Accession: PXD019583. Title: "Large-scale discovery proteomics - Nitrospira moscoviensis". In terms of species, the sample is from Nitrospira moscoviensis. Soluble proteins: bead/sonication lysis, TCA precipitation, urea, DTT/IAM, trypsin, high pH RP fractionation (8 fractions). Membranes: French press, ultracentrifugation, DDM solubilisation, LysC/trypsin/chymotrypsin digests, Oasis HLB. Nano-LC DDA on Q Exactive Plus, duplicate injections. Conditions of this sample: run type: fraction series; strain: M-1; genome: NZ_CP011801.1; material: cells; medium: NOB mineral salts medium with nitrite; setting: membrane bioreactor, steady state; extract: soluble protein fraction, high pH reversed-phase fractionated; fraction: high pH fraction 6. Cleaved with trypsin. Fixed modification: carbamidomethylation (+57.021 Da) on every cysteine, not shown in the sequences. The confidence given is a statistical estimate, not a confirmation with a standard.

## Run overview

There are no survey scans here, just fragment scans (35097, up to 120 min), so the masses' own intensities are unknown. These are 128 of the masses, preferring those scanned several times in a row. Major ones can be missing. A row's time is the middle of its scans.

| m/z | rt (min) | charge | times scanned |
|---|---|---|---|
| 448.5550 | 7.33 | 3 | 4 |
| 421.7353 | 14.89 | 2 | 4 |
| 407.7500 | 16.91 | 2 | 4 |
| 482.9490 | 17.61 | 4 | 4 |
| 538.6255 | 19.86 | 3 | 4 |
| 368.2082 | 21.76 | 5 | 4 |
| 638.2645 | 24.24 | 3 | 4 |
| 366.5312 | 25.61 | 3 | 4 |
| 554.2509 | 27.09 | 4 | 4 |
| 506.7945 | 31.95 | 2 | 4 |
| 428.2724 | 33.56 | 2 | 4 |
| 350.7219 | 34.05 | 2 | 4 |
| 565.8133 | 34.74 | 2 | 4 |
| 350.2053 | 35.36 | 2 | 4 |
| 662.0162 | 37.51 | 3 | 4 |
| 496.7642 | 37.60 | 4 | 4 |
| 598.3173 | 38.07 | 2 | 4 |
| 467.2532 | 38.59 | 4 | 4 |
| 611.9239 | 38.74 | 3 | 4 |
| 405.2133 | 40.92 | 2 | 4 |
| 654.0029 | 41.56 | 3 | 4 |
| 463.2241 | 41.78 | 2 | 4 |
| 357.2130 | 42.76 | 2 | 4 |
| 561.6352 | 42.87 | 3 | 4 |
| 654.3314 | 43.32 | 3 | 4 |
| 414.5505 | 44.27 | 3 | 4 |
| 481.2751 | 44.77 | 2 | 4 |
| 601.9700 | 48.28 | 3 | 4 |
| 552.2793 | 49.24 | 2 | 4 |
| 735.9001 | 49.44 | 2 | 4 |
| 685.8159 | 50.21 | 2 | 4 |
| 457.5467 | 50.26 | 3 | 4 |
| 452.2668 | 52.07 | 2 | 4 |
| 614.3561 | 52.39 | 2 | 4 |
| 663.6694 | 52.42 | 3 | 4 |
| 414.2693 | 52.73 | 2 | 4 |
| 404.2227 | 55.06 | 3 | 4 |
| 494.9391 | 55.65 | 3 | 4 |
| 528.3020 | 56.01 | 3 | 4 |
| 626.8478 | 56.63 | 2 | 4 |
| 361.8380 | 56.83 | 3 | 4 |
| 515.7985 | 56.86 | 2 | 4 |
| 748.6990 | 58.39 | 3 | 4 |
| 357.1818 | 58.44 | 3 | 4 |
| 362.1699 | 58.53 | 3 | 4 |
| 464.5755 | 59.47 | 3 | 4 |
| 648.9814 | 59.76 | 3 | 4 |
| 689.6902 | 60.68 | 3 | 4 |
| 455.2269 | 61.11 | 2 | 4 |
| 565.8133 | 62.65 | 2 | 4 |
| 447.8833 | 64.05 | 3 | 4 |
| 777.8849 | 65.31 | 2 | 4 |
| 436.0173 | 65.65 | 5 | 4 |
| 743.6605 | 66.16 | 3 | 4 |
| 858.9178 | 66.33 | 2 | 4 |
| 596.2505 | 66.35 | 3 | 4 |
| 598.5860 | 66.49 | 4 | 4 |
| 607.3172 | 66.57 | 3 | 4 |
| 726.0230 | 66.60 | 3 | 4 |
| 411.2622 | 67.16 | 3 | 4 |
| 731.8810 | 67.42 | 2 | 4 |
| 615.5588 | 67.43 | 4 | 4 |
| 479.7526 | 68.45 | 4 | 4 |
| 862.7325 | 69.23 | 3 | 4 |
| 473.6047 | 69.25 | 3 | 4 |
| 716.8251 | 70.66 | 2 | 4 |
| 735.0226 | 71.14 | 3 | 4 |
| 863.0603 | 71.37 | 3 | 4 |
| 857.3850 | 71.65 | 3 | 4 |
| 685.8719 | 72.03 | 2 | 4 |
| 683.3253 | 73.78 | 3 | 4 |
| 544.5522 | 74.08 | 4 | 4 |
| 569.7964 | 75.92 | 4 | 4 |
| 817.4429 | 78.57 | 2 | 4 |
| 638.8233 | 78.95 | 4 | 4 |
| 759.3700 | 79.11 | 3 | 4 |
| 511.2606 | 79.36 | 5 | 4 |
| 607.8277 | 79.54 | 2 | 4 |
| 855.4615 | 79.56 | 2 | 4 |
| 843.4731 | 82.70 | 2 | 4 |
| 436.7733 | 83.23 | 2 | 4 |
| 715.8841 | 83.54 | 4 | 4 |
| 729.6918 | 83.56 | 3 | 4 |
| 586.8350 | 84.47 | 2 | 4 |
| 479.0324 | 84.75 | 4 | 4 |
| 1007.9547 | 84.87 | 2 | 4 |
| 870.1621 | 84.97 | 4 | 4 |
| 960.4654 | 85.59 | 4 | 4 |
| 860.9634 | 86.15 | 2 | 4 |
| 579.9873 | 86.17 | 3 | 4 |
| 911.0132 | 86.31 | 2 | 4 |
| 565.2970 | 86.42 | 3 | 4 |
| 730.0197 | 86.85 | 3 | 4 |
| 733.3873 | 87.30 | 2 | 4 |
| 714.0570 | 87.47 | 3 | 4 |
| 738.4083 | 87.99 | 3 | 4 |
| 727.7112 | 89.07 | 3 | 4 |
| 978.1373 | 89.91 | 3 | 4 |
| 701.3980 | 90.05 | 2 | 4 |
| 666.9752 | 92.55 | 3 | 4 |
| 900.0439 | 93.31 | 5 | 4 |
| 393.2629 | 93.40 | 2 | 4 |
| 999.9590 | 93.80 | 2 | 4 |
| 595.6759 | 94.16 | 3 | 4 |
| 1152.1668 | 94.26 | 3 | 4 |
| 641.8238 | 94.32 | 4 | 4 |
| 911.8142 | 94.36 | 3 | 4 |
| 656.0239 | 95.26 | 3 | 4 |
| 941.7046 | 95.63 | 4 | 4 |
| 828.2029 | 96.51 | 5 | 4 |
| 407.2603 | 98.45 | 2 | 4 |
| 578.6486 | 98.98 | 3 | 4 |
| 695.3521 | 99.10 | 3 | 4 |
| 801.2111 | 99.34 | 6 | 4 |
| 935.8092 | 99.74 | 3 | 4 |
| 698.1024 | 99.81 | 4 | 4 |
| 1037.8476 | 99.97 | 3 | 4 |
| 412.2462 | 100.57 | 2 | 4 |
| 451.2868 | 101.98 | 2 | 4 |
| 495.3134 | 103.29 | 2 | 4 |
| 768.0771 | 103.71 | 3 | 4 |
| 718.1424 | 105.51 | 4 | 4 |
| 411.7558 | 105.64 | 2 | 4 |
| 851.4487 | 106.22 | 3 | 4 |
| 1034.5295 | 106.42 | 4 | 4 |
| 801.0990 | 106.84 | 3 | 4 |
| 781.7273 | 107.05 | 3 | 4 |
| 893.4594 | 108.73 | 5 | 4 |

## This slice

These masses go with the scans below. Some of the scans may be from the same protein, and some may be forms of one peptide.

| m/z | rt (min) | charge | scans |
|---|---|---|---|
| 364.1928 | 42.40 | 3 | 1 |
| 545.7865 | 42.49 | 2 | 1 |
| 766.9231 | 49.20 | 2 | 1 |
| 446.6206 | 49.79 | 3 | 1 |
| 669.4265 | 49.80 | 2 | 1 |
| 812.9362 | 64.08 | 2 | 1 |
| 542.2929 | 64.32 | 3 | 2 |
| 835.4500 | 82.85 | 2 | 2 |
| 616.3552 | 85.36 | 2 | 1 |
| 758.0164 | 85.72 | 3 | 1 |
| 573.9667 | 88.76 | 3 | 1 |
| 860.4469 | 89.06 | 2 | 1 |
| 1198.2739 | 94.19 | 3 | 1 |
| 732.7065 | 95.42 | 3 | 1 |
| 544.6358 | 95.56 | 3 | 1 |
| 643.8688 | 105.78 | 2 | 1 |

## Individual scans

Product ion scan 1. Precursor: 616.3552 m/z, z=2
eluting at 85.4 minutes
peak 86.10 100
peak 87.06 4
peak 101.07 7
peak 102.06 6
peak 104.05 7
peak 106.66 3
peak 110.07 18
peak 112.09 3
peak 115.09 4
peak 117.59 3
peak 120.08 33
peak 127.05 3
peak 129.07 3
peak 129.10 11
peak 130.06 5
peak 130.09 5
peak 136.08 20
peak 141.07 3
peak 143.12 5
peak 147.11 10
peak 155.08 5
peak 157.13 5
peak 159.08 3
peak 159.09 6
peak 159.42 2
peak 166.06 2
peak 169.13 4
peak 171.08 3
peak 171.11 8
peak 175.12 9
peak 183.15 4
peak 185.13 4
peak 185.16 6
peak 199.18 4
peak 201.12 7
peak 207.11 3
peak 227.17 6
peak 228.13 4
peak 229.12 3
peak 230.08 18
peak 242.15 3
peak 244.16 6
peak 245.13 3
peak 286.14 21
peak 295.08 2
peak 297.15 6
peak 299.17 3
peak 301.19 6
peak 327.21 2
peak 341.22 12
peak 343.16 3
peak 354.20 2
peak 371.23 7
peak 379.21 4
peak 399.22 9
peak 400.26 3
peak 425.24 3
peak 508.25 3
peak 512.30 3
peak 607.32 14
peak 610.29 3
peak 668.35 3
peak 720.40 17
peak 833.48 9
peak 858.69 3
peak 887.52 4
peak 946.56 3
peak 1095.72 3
Assignment: IGDLLIVEFGR - 99%
Ions assigned: imm L/I at 86.10, imm E at 102.06, imm R-NH3 at 112.09, imm F at 120.08, a2 at 143.12, b2 at 171.11, y1 at 175.12, int LL-CO at 199.18, int DL-CO at 201.12, int LL at 227.17, int DL at 229.12, b3 at 286.14, a4 at 371.23, y3 at 379.21, b4 at 399.22, y4 at 508.25, b5 at 512.30, y5 at 607.32, y6 at 720.40, y7 at 833.48, y8 at 946.56

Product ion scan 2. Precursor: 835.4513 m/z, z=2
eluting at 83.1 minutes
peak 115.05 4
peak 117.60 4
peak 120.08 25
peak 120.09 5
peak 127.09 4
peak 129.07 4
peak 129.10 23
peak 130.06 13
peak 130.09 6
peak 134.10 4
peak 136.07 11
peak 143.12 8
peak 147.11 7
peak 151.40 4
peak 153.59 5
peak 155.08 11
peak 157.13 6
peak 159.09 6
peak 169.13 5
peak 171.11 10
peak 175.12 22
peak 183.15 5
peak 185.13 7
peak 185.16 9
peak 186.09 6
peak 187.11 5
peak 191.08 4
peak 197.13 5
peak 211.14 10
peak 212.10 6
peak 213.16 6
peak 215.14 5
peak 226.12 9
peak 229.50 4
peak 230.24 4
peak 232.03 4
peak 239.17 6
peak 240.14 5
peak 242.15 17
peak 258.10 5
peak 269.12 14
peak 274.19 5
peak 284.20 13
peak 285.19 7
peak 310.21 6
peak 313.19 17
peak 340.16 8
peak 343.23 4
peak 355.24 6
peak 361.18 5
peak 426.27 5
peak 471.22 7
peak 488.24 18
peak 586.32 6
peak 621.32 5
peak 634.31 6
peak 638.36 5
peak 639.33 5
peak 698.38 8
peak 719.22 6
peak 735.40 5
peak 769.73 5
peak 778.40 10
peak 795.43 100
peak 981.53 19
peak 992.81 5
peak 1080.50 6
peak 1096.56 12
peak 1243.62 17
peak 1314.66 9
Assignment: LGLAAFDSVPPLPSER isolated at M+1 - 99%
Ions assigned: imm F at 120.08, a2 at 143.12, int LA-CO at 157.13, int VP-CO at 169.13, b2 at 171.11, y1 at 175.12, int PL-CO at 183.15, int LA at 185.13, int SV at 187.11, int VP at 197.13, int PL at 211.14, int GLA at 242.15, b3 at 284.20, int GLAA at 313.19, b4 at 355.24, b5 at 426.27, y4-NH3 at 471.22, y4 at 488.24, int PPLPSE at 621.32, y6 at 698.38, y15++ at 778.40, y7 at 795.43, y9 at 981.53, y10 at 1096.56, y11 at 1243.62, y12 at 1314.66

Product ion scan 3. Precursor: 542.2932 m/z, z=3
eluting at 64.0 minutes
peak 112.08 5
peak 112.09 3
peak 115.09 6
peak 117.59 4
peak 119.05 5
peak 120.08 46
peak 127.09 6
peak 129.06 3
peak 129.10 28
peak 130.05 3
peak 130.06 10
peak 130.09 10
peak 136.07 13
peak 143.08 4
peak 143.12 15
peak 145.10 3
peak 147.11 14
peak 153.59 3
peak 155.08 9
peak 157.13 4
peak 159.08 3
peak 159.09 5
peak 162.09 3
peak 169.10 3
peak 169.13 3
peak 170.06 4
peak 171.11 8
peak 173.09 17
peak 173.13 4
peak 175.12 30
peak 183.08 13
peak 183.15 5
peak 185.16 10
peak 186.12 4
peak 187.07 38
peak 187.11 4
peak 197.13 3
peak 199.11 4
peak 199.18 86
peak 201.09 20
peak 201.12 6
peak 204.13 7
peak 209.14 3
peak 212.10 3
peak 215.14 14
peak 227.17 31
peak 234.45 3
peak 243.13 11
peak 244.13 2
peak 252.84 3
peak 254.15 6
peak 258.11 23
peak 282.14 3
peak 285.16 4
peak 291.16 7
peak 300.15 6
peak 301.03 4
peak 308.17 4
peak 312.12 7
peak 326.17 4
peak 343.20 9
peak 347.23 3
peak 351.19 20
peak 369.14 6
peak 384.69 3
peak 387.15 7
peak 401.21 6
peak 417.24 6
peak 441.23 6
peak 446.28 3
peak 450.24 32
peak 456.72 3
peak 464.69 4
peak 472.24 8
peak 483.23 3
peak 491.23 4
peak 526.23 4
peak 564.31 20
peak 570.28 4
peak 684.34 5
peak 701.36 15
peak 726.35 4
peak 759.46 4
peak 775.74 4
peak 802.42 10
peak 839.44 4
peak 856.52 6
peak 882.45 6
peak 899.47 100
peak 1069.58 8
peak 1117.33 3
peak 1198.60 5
Assignment: LLEAEGIPTHFIER - 99%
Ions assigned: imm R-NH3 at 112.09, imm F at 120.08, int GI-CO at 143.12, int EG-CO at 159.08, int GI at 171.11, int EA-CO at 173.09, y1 at 175.12, int EA-H2O at 183.08, int EG at 187.07, int PT at 199.11, a2 at 199.18, int EA at 201.09, int LE-CO at 215.14, b2 at 227.17, int LE at 243.13, int AEG at 258.11, int EGI-H2O at 282.14, int EGI at 300.15, y5++ at 351.19, int EAEG at 387.15, y3 at 417.24, y7-H2O++ at 441.23, y7++ at 450.24, int PTHF at 483.23, y4 at 564.31, y5-NH3 at 684.34, y5 at 701.36, y6 at 802.42, y7 at 899.47, y9 at 1069.58

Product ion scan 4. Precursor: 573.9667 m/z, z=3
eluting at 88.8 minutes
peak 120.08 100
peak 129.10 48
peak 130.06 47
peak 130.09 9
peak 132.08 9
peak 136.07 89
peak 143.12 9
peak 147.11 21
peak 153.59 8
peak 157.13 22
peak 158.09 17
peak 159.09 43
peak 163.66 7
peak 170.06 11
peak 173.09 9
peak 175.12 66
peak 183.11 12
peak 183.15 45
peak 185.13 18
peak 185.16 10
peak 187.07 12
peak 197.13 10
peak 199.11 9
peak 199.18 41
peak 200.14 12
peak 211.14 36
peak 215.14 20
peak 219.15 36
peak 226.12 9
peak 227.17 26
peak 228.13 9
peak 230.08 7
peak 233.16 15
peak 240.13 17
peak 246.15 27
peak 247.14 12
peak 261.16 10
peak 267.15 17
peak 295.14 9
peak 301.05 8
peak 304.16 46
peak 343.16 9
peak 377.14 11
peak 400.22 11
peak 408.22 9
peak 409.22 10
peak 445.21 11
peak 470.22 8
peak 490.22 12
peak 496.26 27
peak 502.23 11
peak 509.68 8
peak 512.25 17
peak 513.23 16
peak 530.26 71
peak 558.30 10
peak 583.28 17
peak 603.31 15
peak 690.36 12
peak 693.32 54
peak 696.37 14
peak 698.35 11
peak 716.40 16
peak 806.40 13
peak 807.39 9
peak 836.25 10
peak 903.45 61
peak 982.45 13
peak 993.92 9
Assignment: ILFDNLTPLYPEER - 99%
Ions assigned: imm F at 120.08, imm Y at 136.07, y1-NH3 at 158.09, y1 at 175.12, int PL-CO at 183.15, int LT-H2O at 197.13, int TP at 199.11, a2 at 199.18, int NL-CO at 200.14, int PL at 211.14, int LT at 215.14, b2 at 227.17, int NL at 228.13, int DN at 230.08, int LF-CO at 233.16, int LF at 261.16, y2 at 304.16, int DNL at 343.16, int FDN at 377.14, int LFDN at 490.22, y4-H2O at 512.25, y4-NH3 at 513.23, y4 at 530.26, b5 at 603.31, y5 at 693.32, b6 at 716.40, y6 at 806.40, y7 at 903.45

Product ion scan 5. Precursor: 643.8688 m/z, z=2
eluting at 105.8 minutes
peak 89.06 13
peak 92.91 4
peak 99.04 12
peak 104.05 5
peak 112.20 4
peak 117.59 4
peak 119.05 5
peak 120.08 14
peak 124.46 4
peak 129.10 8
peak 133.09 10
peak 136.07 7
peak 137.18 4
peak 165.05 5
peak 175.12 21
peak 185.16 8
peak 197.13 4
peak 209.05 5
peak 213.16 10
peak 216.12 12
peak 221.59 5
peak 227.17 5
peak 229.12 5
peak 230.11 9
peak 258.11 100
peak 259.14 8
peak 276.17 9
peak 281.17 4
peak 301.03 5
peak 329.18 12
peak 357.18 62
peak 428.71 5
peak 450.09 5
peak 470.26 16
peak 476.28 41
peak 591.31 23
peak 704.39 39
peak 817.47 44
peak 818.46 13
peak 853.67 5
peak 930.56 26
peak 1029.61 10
Assignment: [+43.0058]-DVVILLDSITR - 85% or anything else - 15%
Ions assigned: y1 at 175.12, int VI-CO at 185.16, int VI at 213.16, int IL at 227.17, int LD at 229.12, a2 at 230.11, b2 at 258.11, y2-NH3 at 259.14, y2 at 276.17, a3 at 329.18, b3 at 357.18, b4 at 470.26, y4 at 476.28, y5 at 591.31, y6 at 704.39, y7 at 817.47, y8 at 930.56

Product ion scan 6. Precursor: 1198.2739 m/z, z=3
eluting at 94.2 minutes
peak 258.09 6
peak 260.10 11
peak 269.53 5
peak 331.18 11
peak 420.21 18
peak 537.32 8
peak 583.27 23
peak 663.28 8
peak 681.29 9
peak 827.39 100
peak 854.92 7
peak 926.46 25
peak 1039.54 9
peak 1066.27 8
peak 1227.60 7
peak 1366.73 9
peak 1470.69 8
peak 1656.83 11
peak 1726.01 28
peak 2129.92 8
Assignment: unassigned
Some peaks fit a peptide that may have been co-isolated: MAGVGGQGVVTGSHILSTAVINAGGESTIVPFYGSEK (3+, m/z 1197.61): b3 at 260.10, y4 at 420.21, y5 at 583.27, y7 at 827.39, y8 at 926.46

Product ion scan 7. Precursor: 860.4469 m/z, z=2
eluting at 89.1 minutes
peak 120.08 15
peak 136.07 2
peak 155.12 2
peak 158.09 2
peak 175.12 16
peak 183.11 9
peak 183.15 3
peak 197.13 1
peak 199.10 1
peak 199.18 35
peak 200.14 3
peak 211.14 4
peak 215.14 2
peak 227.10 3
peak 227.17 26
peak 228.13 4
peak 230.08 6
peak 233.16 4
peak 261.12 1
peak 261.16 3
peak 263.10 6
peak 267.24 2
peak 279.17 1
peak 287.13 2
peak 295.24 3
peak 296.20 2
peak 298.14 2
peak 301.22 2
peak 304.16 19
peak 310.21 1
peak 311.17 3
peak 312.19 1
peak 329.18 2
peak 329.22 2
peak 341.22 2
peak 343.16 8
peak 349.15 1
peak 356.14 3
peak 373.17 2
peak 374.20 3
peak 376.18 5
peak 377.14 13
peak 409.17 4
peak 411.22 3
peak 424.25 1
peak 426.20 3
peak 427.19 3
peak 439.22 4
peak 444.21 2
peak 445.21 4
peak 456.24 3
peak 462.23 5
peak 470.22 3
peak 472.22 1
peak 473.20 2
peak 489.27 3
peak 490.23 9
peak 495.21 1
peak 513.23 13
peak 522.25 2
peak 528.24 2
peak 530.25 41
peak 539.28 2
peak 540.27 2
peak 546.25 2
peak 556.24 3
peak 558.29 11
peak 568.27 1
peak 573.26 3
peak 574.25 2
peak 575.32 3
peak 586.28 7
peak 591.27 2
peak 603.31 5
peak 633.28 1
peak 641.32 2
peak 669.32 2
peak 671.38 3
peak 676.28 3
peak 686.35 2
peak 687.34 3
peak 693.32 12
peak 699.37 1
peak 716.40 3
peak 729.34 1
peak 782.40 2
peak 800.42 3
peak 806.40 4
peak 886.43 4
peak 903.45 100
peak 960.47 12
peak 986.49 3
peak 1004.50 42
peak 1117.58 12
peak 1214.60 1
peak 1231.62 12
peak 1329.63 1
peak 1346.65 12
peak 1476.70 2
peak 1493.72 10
Same neutral mass as scan 4, at another charge and at about the same time. Recurring here: that scan's b5, b6, y1, y2, y4, y5, y6 and y7.
Assignment: ILFDNLTPLYPEER - 99%
Ions assigned: imm F at 120.08, imm Y at 136.07, y1-NH3 at 158.09, y1 at 175.12, int PL-CO at 183.15, int LT-H2O at 197.13, int TP at 199.10, a2 at 199.18, int NL-CO at 200.14, int PL at 211.14, int LT at 215.14, int PE at 227.10, b2 at 227.17, int NL at 228.13, int DN at 230.08, int LF-CO at 233.16, int YP at 261.12, int LF at 261.16, int FD at 263.10, y2-NH3 at 287.13, y2 at 304.16, int NLT-H2O at 311.17, int LTP at 312.19, int NLT at 329.18, int DNL at 343.16, int PEE at 356.14, int PLY at 374.20, int LFD at 376.18, int FDN at 377.14, int DNLT at 444.21, b4 at 489.27, int LFDN at 490.23, y4-NH3 at 513.23, y4 at 530.25, a5 at 575.32, b5-NH3 at 586.28, b5 at 603.31, y5-NH3 at 676.28, y5 at 693.32, b6-NH3 at 699.37, b6 at 716.40, int PLYPEE at 729.34, b7-NH3 at 800.42, y6 at 806.40, y7-NH3 at 886.43, y7 at 903.45, y8-H2O at 986.49, y8 at 1004.50, y9 at 1117.58, y10-NH3 at 1214.60, y10 at 1231.62, y11-NH3 at 1329.63, y11 at 1346.65, y12-NH3 at 1476.70, y12 at 1493.72

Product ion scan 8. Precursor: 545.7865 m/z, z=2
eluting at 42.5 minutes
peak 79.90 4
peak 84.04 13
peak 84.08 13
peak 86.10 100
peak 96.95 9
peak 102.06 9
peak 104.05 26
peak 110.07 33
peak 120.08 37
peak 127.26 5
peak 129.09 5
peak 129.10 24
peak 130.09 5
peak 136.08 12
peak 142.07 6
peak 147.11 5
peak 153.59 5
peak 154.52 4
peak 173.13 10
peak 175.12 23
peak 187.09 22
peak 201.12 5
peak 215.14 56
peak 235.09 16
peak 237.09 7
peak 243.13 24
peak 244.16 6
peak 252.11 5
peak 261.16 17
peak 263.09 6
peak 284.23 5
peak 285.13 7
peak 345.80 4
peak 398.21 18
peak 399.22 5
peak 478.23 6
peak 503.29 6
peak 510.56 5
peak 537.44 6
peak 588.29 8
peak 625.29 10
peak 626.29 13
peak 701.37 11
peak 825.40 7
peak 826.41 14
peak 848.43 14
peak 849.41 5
Assignment: LEFGVFHNK - 99%
Ions assigned: imm E-H2O at 84.04, imm K-NH3 at 84.08, imm L/I at 86.10, imm E at 102.06, imm H at 110.07, imm F at 120.08, y1-H2O at 129.10, y1-NH3 at 130.09, y1 at 147.11, a2 at 215.14, b2 at 243.13, int HN at 252.11, y2 at 261.16, int FH at 285.13, y3 at 398.21, y6 at 701.37, y7 at 848.43

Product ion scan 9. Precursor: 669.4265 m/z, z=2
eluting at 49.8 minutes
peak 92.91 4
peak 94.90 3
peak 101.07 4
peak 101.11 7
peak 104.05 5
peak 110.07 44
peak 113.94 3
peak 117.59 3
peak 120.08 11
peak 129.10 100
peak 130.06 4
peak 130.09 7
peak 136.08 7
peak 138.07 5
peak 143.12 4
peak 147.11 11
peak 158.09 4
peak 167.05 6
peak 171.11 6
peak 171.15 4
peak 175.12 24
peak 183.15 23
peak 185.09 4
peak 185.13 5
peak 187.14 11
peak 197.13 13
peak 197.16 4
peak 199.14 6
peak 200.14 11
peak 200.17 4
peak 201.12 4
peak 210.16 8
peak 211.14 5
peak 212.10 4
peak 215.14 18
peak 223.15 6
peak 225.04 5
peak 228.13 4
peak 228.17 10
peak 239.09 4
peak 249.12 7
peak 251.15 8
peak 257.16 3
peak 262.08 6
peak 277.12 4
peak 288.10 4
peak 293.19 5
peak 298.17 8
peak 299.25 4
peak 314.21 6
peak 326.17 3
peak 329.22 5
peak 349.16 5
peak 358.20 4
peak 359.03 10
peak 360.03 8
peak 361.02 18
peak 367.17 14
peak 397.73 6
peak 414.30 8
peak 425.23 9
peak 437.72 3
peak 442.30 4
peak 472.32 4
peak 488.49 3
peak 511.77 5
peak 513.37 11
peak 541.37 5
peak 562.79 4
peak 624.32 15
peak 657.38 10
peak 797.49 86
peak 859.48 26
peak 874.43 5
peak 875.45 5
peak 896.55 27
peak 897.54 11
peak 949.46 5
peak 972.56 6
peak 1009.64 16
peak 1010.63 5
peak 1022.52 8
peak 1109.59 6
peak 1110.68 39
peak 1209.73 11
Assignment: KVTIVPVEVVVR - 99%
Ions assigned: a1 at 101.11, y1-NH3 at 158.09, y1 at 175.12, a2 at 200.17, b2-H2O at 210.16, b2-NH3 at 211.14, b2 at 228.17, y2-NH3 at 257.16, int VTI at 314.21, int PVE at 326.17, b3 at 329.22, a4 at 414.30, int VPVE at 425.23, b4 at 442.30, y4 at 472.32, b5 at 541.37, y7 at 797.49, y8 at 896.55, y9 at 1009.64, y10 at 1110.68

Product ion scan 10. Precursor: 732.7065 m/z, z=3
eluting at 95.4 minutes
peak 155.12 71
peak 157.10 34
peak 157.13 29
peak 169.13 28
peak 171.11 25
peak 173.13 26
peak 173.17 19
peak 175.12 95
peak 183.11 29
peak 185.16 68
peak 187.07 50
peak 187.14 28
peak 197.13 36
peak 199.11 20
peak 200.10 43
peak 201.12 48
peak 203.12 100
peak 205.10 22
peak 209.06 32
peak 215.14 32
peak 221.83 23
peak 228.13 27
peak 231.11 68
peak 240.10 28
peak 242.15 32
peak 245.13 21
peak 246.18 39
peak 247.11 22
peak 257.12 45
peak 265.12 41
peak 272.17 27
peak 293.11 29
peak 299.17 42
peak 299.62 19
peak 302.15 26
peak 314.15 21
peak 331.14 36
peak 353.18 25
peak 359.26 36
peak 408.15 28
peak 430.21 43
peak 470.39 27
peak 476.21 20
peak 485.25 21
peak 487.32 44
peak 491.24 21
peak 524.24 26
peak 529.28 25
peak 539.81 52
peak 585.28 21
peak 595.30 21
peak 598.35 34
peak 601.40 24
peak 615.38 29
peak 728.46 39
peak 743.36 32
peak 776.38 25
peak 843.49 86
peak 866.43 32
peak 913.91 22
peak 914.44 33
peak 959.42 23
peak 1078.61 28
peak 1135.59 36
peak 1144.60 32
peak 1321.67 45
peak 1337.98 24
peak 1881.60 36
Assignment: VMAQVMTIGEYEDIQQLVK isolated at M+1 - 99%
Ions assigned: a2 at 203.12, b2 at 231.11, y2 at 246.18, int AQV at 299.17, b3 at 302.15, int MAQ at 331.14, y3 at 359.26, b4 at 430.21, y4 at 487.32, b5 at 529.28, y5 at 615.38, y6 at 728.46, b7-H2O at 743.36, y7 at 843.49, b9-NH3 at 914.44, y9 at 1135.59

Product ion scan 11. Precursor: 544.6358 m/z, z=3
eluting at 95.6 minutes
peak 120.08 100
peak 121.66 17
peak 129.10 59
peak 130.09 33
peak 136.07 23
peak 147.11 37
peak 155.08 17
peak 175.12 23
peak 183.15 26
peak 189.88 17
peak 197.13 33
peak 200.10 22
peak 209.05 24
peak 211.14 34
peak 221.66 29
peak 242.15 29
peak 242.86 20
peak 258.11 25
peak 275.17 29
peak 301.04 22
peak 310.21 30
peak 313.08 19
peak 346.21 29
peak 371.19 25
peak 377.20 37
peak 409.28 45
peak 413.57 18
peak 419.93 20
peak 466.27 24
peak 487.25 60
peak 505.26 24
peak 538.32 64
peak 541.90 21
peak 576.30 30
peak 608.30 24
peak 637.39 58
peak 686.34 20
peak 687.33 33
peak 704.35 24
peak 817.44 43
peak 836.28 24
Assignment: QELIFAILQAQTEK - 99%
Ions assigned: imm F at 120.08, y1-H2O at 129.10, y1-NH3 at 130.09, y1 at 147.11, b2 at 258.11, b3 at 371.19, y3 at 377.20, b4-H2O at 466.27, y4-H2O at 487.25, y4 at 505.26, y5 at 576.30, y6-H2O at 686.34, y6-NH3 at 687.33, y6 at 704.35, y7 at 817.44

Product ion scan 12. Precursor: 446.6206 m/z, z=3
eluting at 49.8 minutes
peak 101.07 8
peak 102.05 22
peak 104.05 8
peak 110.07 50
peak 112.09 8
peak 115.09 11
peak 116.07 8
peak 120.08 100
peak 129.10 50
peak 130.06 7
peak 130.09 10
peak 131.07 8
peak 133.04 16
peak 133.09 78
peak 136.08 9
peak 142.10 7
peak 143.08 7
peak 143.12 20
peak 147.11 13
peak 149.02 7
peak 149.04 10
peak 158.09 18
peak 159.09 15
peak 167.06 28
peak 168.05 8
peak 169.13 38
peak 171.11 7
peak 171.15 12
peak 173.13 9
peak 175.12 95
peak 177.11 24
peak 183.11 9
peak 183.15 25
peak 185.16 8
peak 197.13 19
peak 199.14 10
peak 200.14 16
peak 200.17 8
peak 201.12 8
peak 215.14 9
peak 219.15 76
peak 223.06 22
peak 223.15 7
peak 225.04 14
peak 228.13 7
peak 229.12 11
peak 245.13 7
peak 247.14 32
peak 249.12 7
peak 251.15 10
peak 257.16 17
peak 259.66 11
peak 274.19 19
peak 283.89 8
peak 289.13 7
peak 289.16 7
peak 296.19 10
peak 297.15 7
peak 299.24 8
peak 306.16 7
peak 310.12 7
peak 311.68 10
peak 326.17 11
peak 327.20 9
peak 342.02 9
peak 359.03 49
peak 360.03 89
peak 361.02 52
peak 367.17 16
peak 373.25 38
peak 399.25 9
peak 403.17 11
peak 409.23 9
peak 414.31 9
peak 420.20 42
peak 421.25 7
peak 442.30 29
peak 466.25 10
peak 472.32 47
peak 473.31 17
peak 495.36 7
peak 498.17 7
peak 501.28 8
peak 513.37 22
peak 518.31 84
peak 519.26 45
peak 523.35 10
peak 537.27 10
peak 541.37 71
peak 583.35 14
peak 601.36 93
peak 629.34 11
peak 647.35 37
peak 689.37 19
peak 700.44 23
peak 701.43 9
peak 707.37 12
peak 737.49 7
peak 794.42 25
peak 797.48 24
Same neutral mass as scan 9, in a different charge state and at about the same time. Shared peaks include scan 9's b4, b5, y1, y4 and y7.
Assignment: KVTIVPVEVVVR - 99%
Ions assigned: imm E at 102.05, imm R-NH3 at 112.09, y1-NH3 at 158.09, y1 at 175.12, a2 at 200.17, y2-NH3 at 257.16, y2 at 274.19, int VPV at 296.19, int PVE at 326.17, y3 at 373.25, y7++ at 399.25, a4 at 414.31, b4 at 442.30, y4 at 472.32, a5 at 513.37, b5-H2O at 523.35, b5 at 541.37, y5-H2O at 583.35, y5 at 601.36, y6 at 700.44, b7 at 737.49, y7 at 797.48

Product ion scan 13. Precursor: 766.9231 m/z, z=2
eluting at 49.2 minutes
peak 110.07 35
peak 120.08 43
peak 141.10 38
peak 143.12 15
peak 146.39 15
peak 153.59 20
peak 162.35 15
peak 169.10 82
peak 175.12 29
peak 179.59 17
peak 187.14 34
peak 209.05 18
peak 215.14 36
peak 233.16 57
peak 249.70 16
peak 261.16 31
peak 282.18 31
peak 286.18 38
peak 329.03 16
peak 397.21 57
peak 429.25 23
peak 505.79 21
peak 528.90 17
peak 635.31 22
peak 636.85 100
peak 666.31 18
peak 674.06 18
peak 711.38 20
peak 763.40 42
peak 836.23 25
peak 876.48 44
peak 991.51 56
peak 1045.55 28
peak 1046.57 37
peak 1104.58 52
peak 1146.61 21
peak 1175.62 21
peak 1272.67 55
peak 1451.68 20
Assignment: IFPAIDISQSGTRK - 90%
Ions assigned: imm F at 120.08, a2 at 233.16, b2 at 261.16, int PAI at 282.18, int PAID at 397.21, b4 at 429.25, y12++ at 636.85, y7 at 763.40, y8 at 876.48, y9 at 991.51, y10 at 1104.58, y11 at 1175.62, y12 at 1272.67

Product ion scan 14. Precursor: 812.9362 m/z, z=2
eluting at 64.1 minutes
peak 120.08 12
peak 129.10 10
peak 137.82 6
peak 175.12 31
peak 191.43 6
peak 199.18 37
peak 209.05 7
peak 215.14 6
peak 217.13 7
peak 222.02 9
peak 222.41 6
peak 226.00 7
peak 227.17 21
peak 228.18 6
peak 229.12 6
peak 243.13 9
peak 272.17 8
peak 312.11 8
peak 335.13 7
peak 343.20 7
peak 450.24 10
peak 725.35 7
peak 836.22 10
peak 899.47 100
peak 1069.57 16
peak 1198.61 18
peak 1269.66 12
Same neutral mass as scan 3, at another charge and at about the same time. The peaks in common include scan 3's b2, y1, y7, y7++ and y9.
Assignment: LLEAEGIPTHFIER - 90%
Ions assigned: imm F at 120.08, y1 at 175.12, a2 at 199.18, b2 at 227.17, int LE at 243.13, y7++ at 450.24, y7 at 899.47, y9 at 1069.57, y10 at 1198.61, y11 at 1269.66

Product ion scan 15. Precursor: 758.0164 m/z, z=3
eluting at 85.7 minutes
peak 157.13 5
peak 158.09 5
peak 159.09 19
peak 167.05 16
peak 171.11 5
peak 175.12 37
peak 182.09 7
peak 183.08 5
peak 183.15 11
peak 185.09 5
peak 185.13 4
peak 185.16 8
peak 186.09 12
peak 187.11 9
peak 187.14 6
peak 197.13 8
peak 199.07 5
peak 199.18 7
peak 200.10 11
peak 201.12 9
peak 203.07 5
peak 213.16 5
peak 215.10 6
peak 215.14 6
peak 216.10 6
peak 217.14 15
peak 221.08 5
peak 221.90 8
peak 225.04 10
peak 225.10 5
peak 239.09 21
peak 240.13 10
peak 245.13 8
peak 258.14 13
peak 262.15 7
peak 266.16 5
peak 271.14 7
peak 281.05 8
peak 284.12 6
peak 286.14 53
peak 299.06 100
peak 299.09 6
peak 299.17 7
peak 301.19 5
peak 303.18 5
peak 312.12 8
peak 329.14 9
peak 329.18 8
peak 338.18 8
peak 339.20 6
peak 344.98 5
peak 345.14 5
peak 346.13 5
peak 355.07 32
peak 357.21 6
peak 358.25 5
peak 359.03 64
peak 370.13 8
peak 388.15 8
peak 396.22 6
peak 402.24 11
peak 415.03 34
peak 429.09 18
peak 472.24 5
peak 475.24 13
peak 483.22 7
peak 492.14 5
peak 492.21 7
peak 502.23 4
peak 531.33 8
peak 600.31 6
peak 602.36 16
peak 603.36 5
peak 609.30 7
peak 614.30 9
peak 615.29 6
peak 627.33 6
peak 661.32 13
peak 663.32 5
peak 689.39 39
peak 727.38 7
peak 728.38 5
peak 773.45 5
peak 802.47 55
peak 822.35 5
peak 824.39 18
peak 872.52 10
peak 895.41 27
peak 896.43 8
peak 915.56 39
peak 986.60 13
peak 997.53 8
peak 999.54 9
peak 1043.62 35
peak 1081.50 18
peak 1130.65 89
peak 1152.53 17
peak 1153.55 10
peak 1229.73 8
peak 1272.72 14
Assignment: QAEIGQFSEQAWAYWHYR isolated at M+2 - 98%
Ions assigned: y1-NH3 at 158.09, imm W at 159.09, y1 at 175.12, b2-H2O at 182.09, b2-NH3 at 183.08, b2 at 200.10, b3-NH3 at 312.12, b3 at 329.14, y2 at 338.18, y3 at 475.24, b6-H2O at 609.30, y4 at 661.32, y5 at 824.39, y6 at 895.41, y7 at 1081.50, y8 at 1152.53

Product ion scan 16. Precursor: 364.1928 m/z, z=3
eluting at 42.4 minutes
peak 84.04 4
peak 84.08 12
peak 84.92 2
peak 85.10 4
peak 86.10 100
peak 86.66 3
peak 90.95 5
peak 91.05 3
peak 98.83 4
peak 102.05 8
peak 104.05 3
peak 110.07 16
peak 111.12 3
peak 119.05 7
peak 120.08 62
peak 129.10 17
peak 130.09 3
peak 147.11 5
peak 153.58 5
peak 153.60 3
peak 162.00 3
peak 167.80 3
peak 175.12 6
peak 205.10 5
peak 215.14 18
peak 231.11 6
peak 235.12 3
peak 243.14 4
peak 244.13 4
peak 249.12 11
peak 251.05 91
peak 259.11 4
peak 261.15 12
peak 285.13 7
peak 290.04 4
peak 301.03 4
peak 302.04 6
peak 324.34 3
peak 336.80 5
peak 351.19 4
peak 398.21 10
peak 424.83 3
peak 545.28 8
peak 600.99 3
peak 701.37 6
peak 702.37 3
The same neutral mass as scan 8, at another charge and at about the same time. The peaks in common include scan 8's y1, y2, y3 and y6.
Assignment: LEFGVFHNK - 99%
Ions assigned: imm E-H2O at 84.04, imm K-NH3 at 84.08, imm L/I at 86.10, imm E at 102.05, imm H at 110.07, imm F at 120.08, y1-H2O at 129.10, y1-NH3 at 130.09, y1 at 147.11, int FG at 205.10, a2 at 215.14, y2-H2O at 243.14, y2-NH3 at 244.13, y2 at 261.15, int FH at 285.13, y6++ at 351.19, y3 at 398.21, y4 at 545.28, y6 at 701.37

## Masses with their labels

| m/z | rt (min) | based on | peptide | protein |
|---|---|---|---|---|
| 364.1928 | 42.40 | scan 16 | LEFGVFHNK | purC |
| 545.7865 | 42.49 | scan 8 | LEFGVFHNK | purC |
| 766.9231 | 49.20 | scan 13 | IFPAIDISQSGTRK | rho |
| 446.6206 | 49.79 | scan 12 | KVTIVPVEVVVR | purC |
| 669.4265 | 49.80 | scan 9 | KVTIVPVEVVVR | purC |
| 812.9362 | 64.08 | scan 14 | LLEAEGIPTHFIER | purC |
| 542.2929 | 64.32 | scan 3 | LLEAEGIPTHFIER | purC |
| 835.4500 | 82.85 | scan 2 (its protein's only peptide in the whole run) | LGLAAFDSVPPLPSER isolated at M+1 | Uncharacterized protein (A0A0K2GIE9) (rests on one peptide) |
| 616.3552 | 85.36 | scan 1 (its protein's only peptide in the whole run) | IGDLLIVEFGR | Zorya protein ZorC EH domain-containing protein (A0A0K2GGI5) (rests on one peptide) |
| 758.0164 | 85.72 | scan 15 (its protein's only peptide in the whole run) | QAEIGQFSEQAWAYWHYR isolated at M+2 | Uncharacterized protein (A0A0K2GIE9) (rests on one peptide) |
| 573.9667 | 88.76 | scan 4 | ILFDNLTPLYPEER | rho |
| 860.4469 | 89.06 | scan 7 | ILFDNLTPLYPEER | rho |
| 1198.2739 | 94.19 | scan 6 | no label | - |
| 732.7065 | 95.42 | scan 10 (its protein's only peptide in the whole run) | VMAQVMTIGEYEDIQQLVK isolated at M+1 | Uncharacterized protein (A0A0K2GIE9) (rests on one peptide) |
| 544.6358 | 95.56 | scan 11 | QELIFAILQAQTEK | rho |
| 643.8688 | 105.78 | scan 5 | [+43.0058]-DVVILLDSITR | rho |

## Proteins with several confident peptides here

- Scans 2, 10 and 15: 3 peptides of Uncharacterized protein (NITMOv2_4335, A0A0K2GIE9). These scans cover residues 35-53 and 66-99 of its 104 residues.
- Scans 3, 8, 9, 12, 14 and 16: 3 peptides of Phosphoribosylaminoimidazole-succinocarboxamide synthase (purC, A0A0K2G9W0). These scans cover residues 61-74, 84-95 and 179-187 of its 235 residues.
- Scans 4, 5, 7, 11 and 13: 4 peptides of Transcription termination factor Rho (rho, A0A0K2G8R5). These scans cover residues 40-53, 139-152, 264-274 and 359-372 of its 423 residues.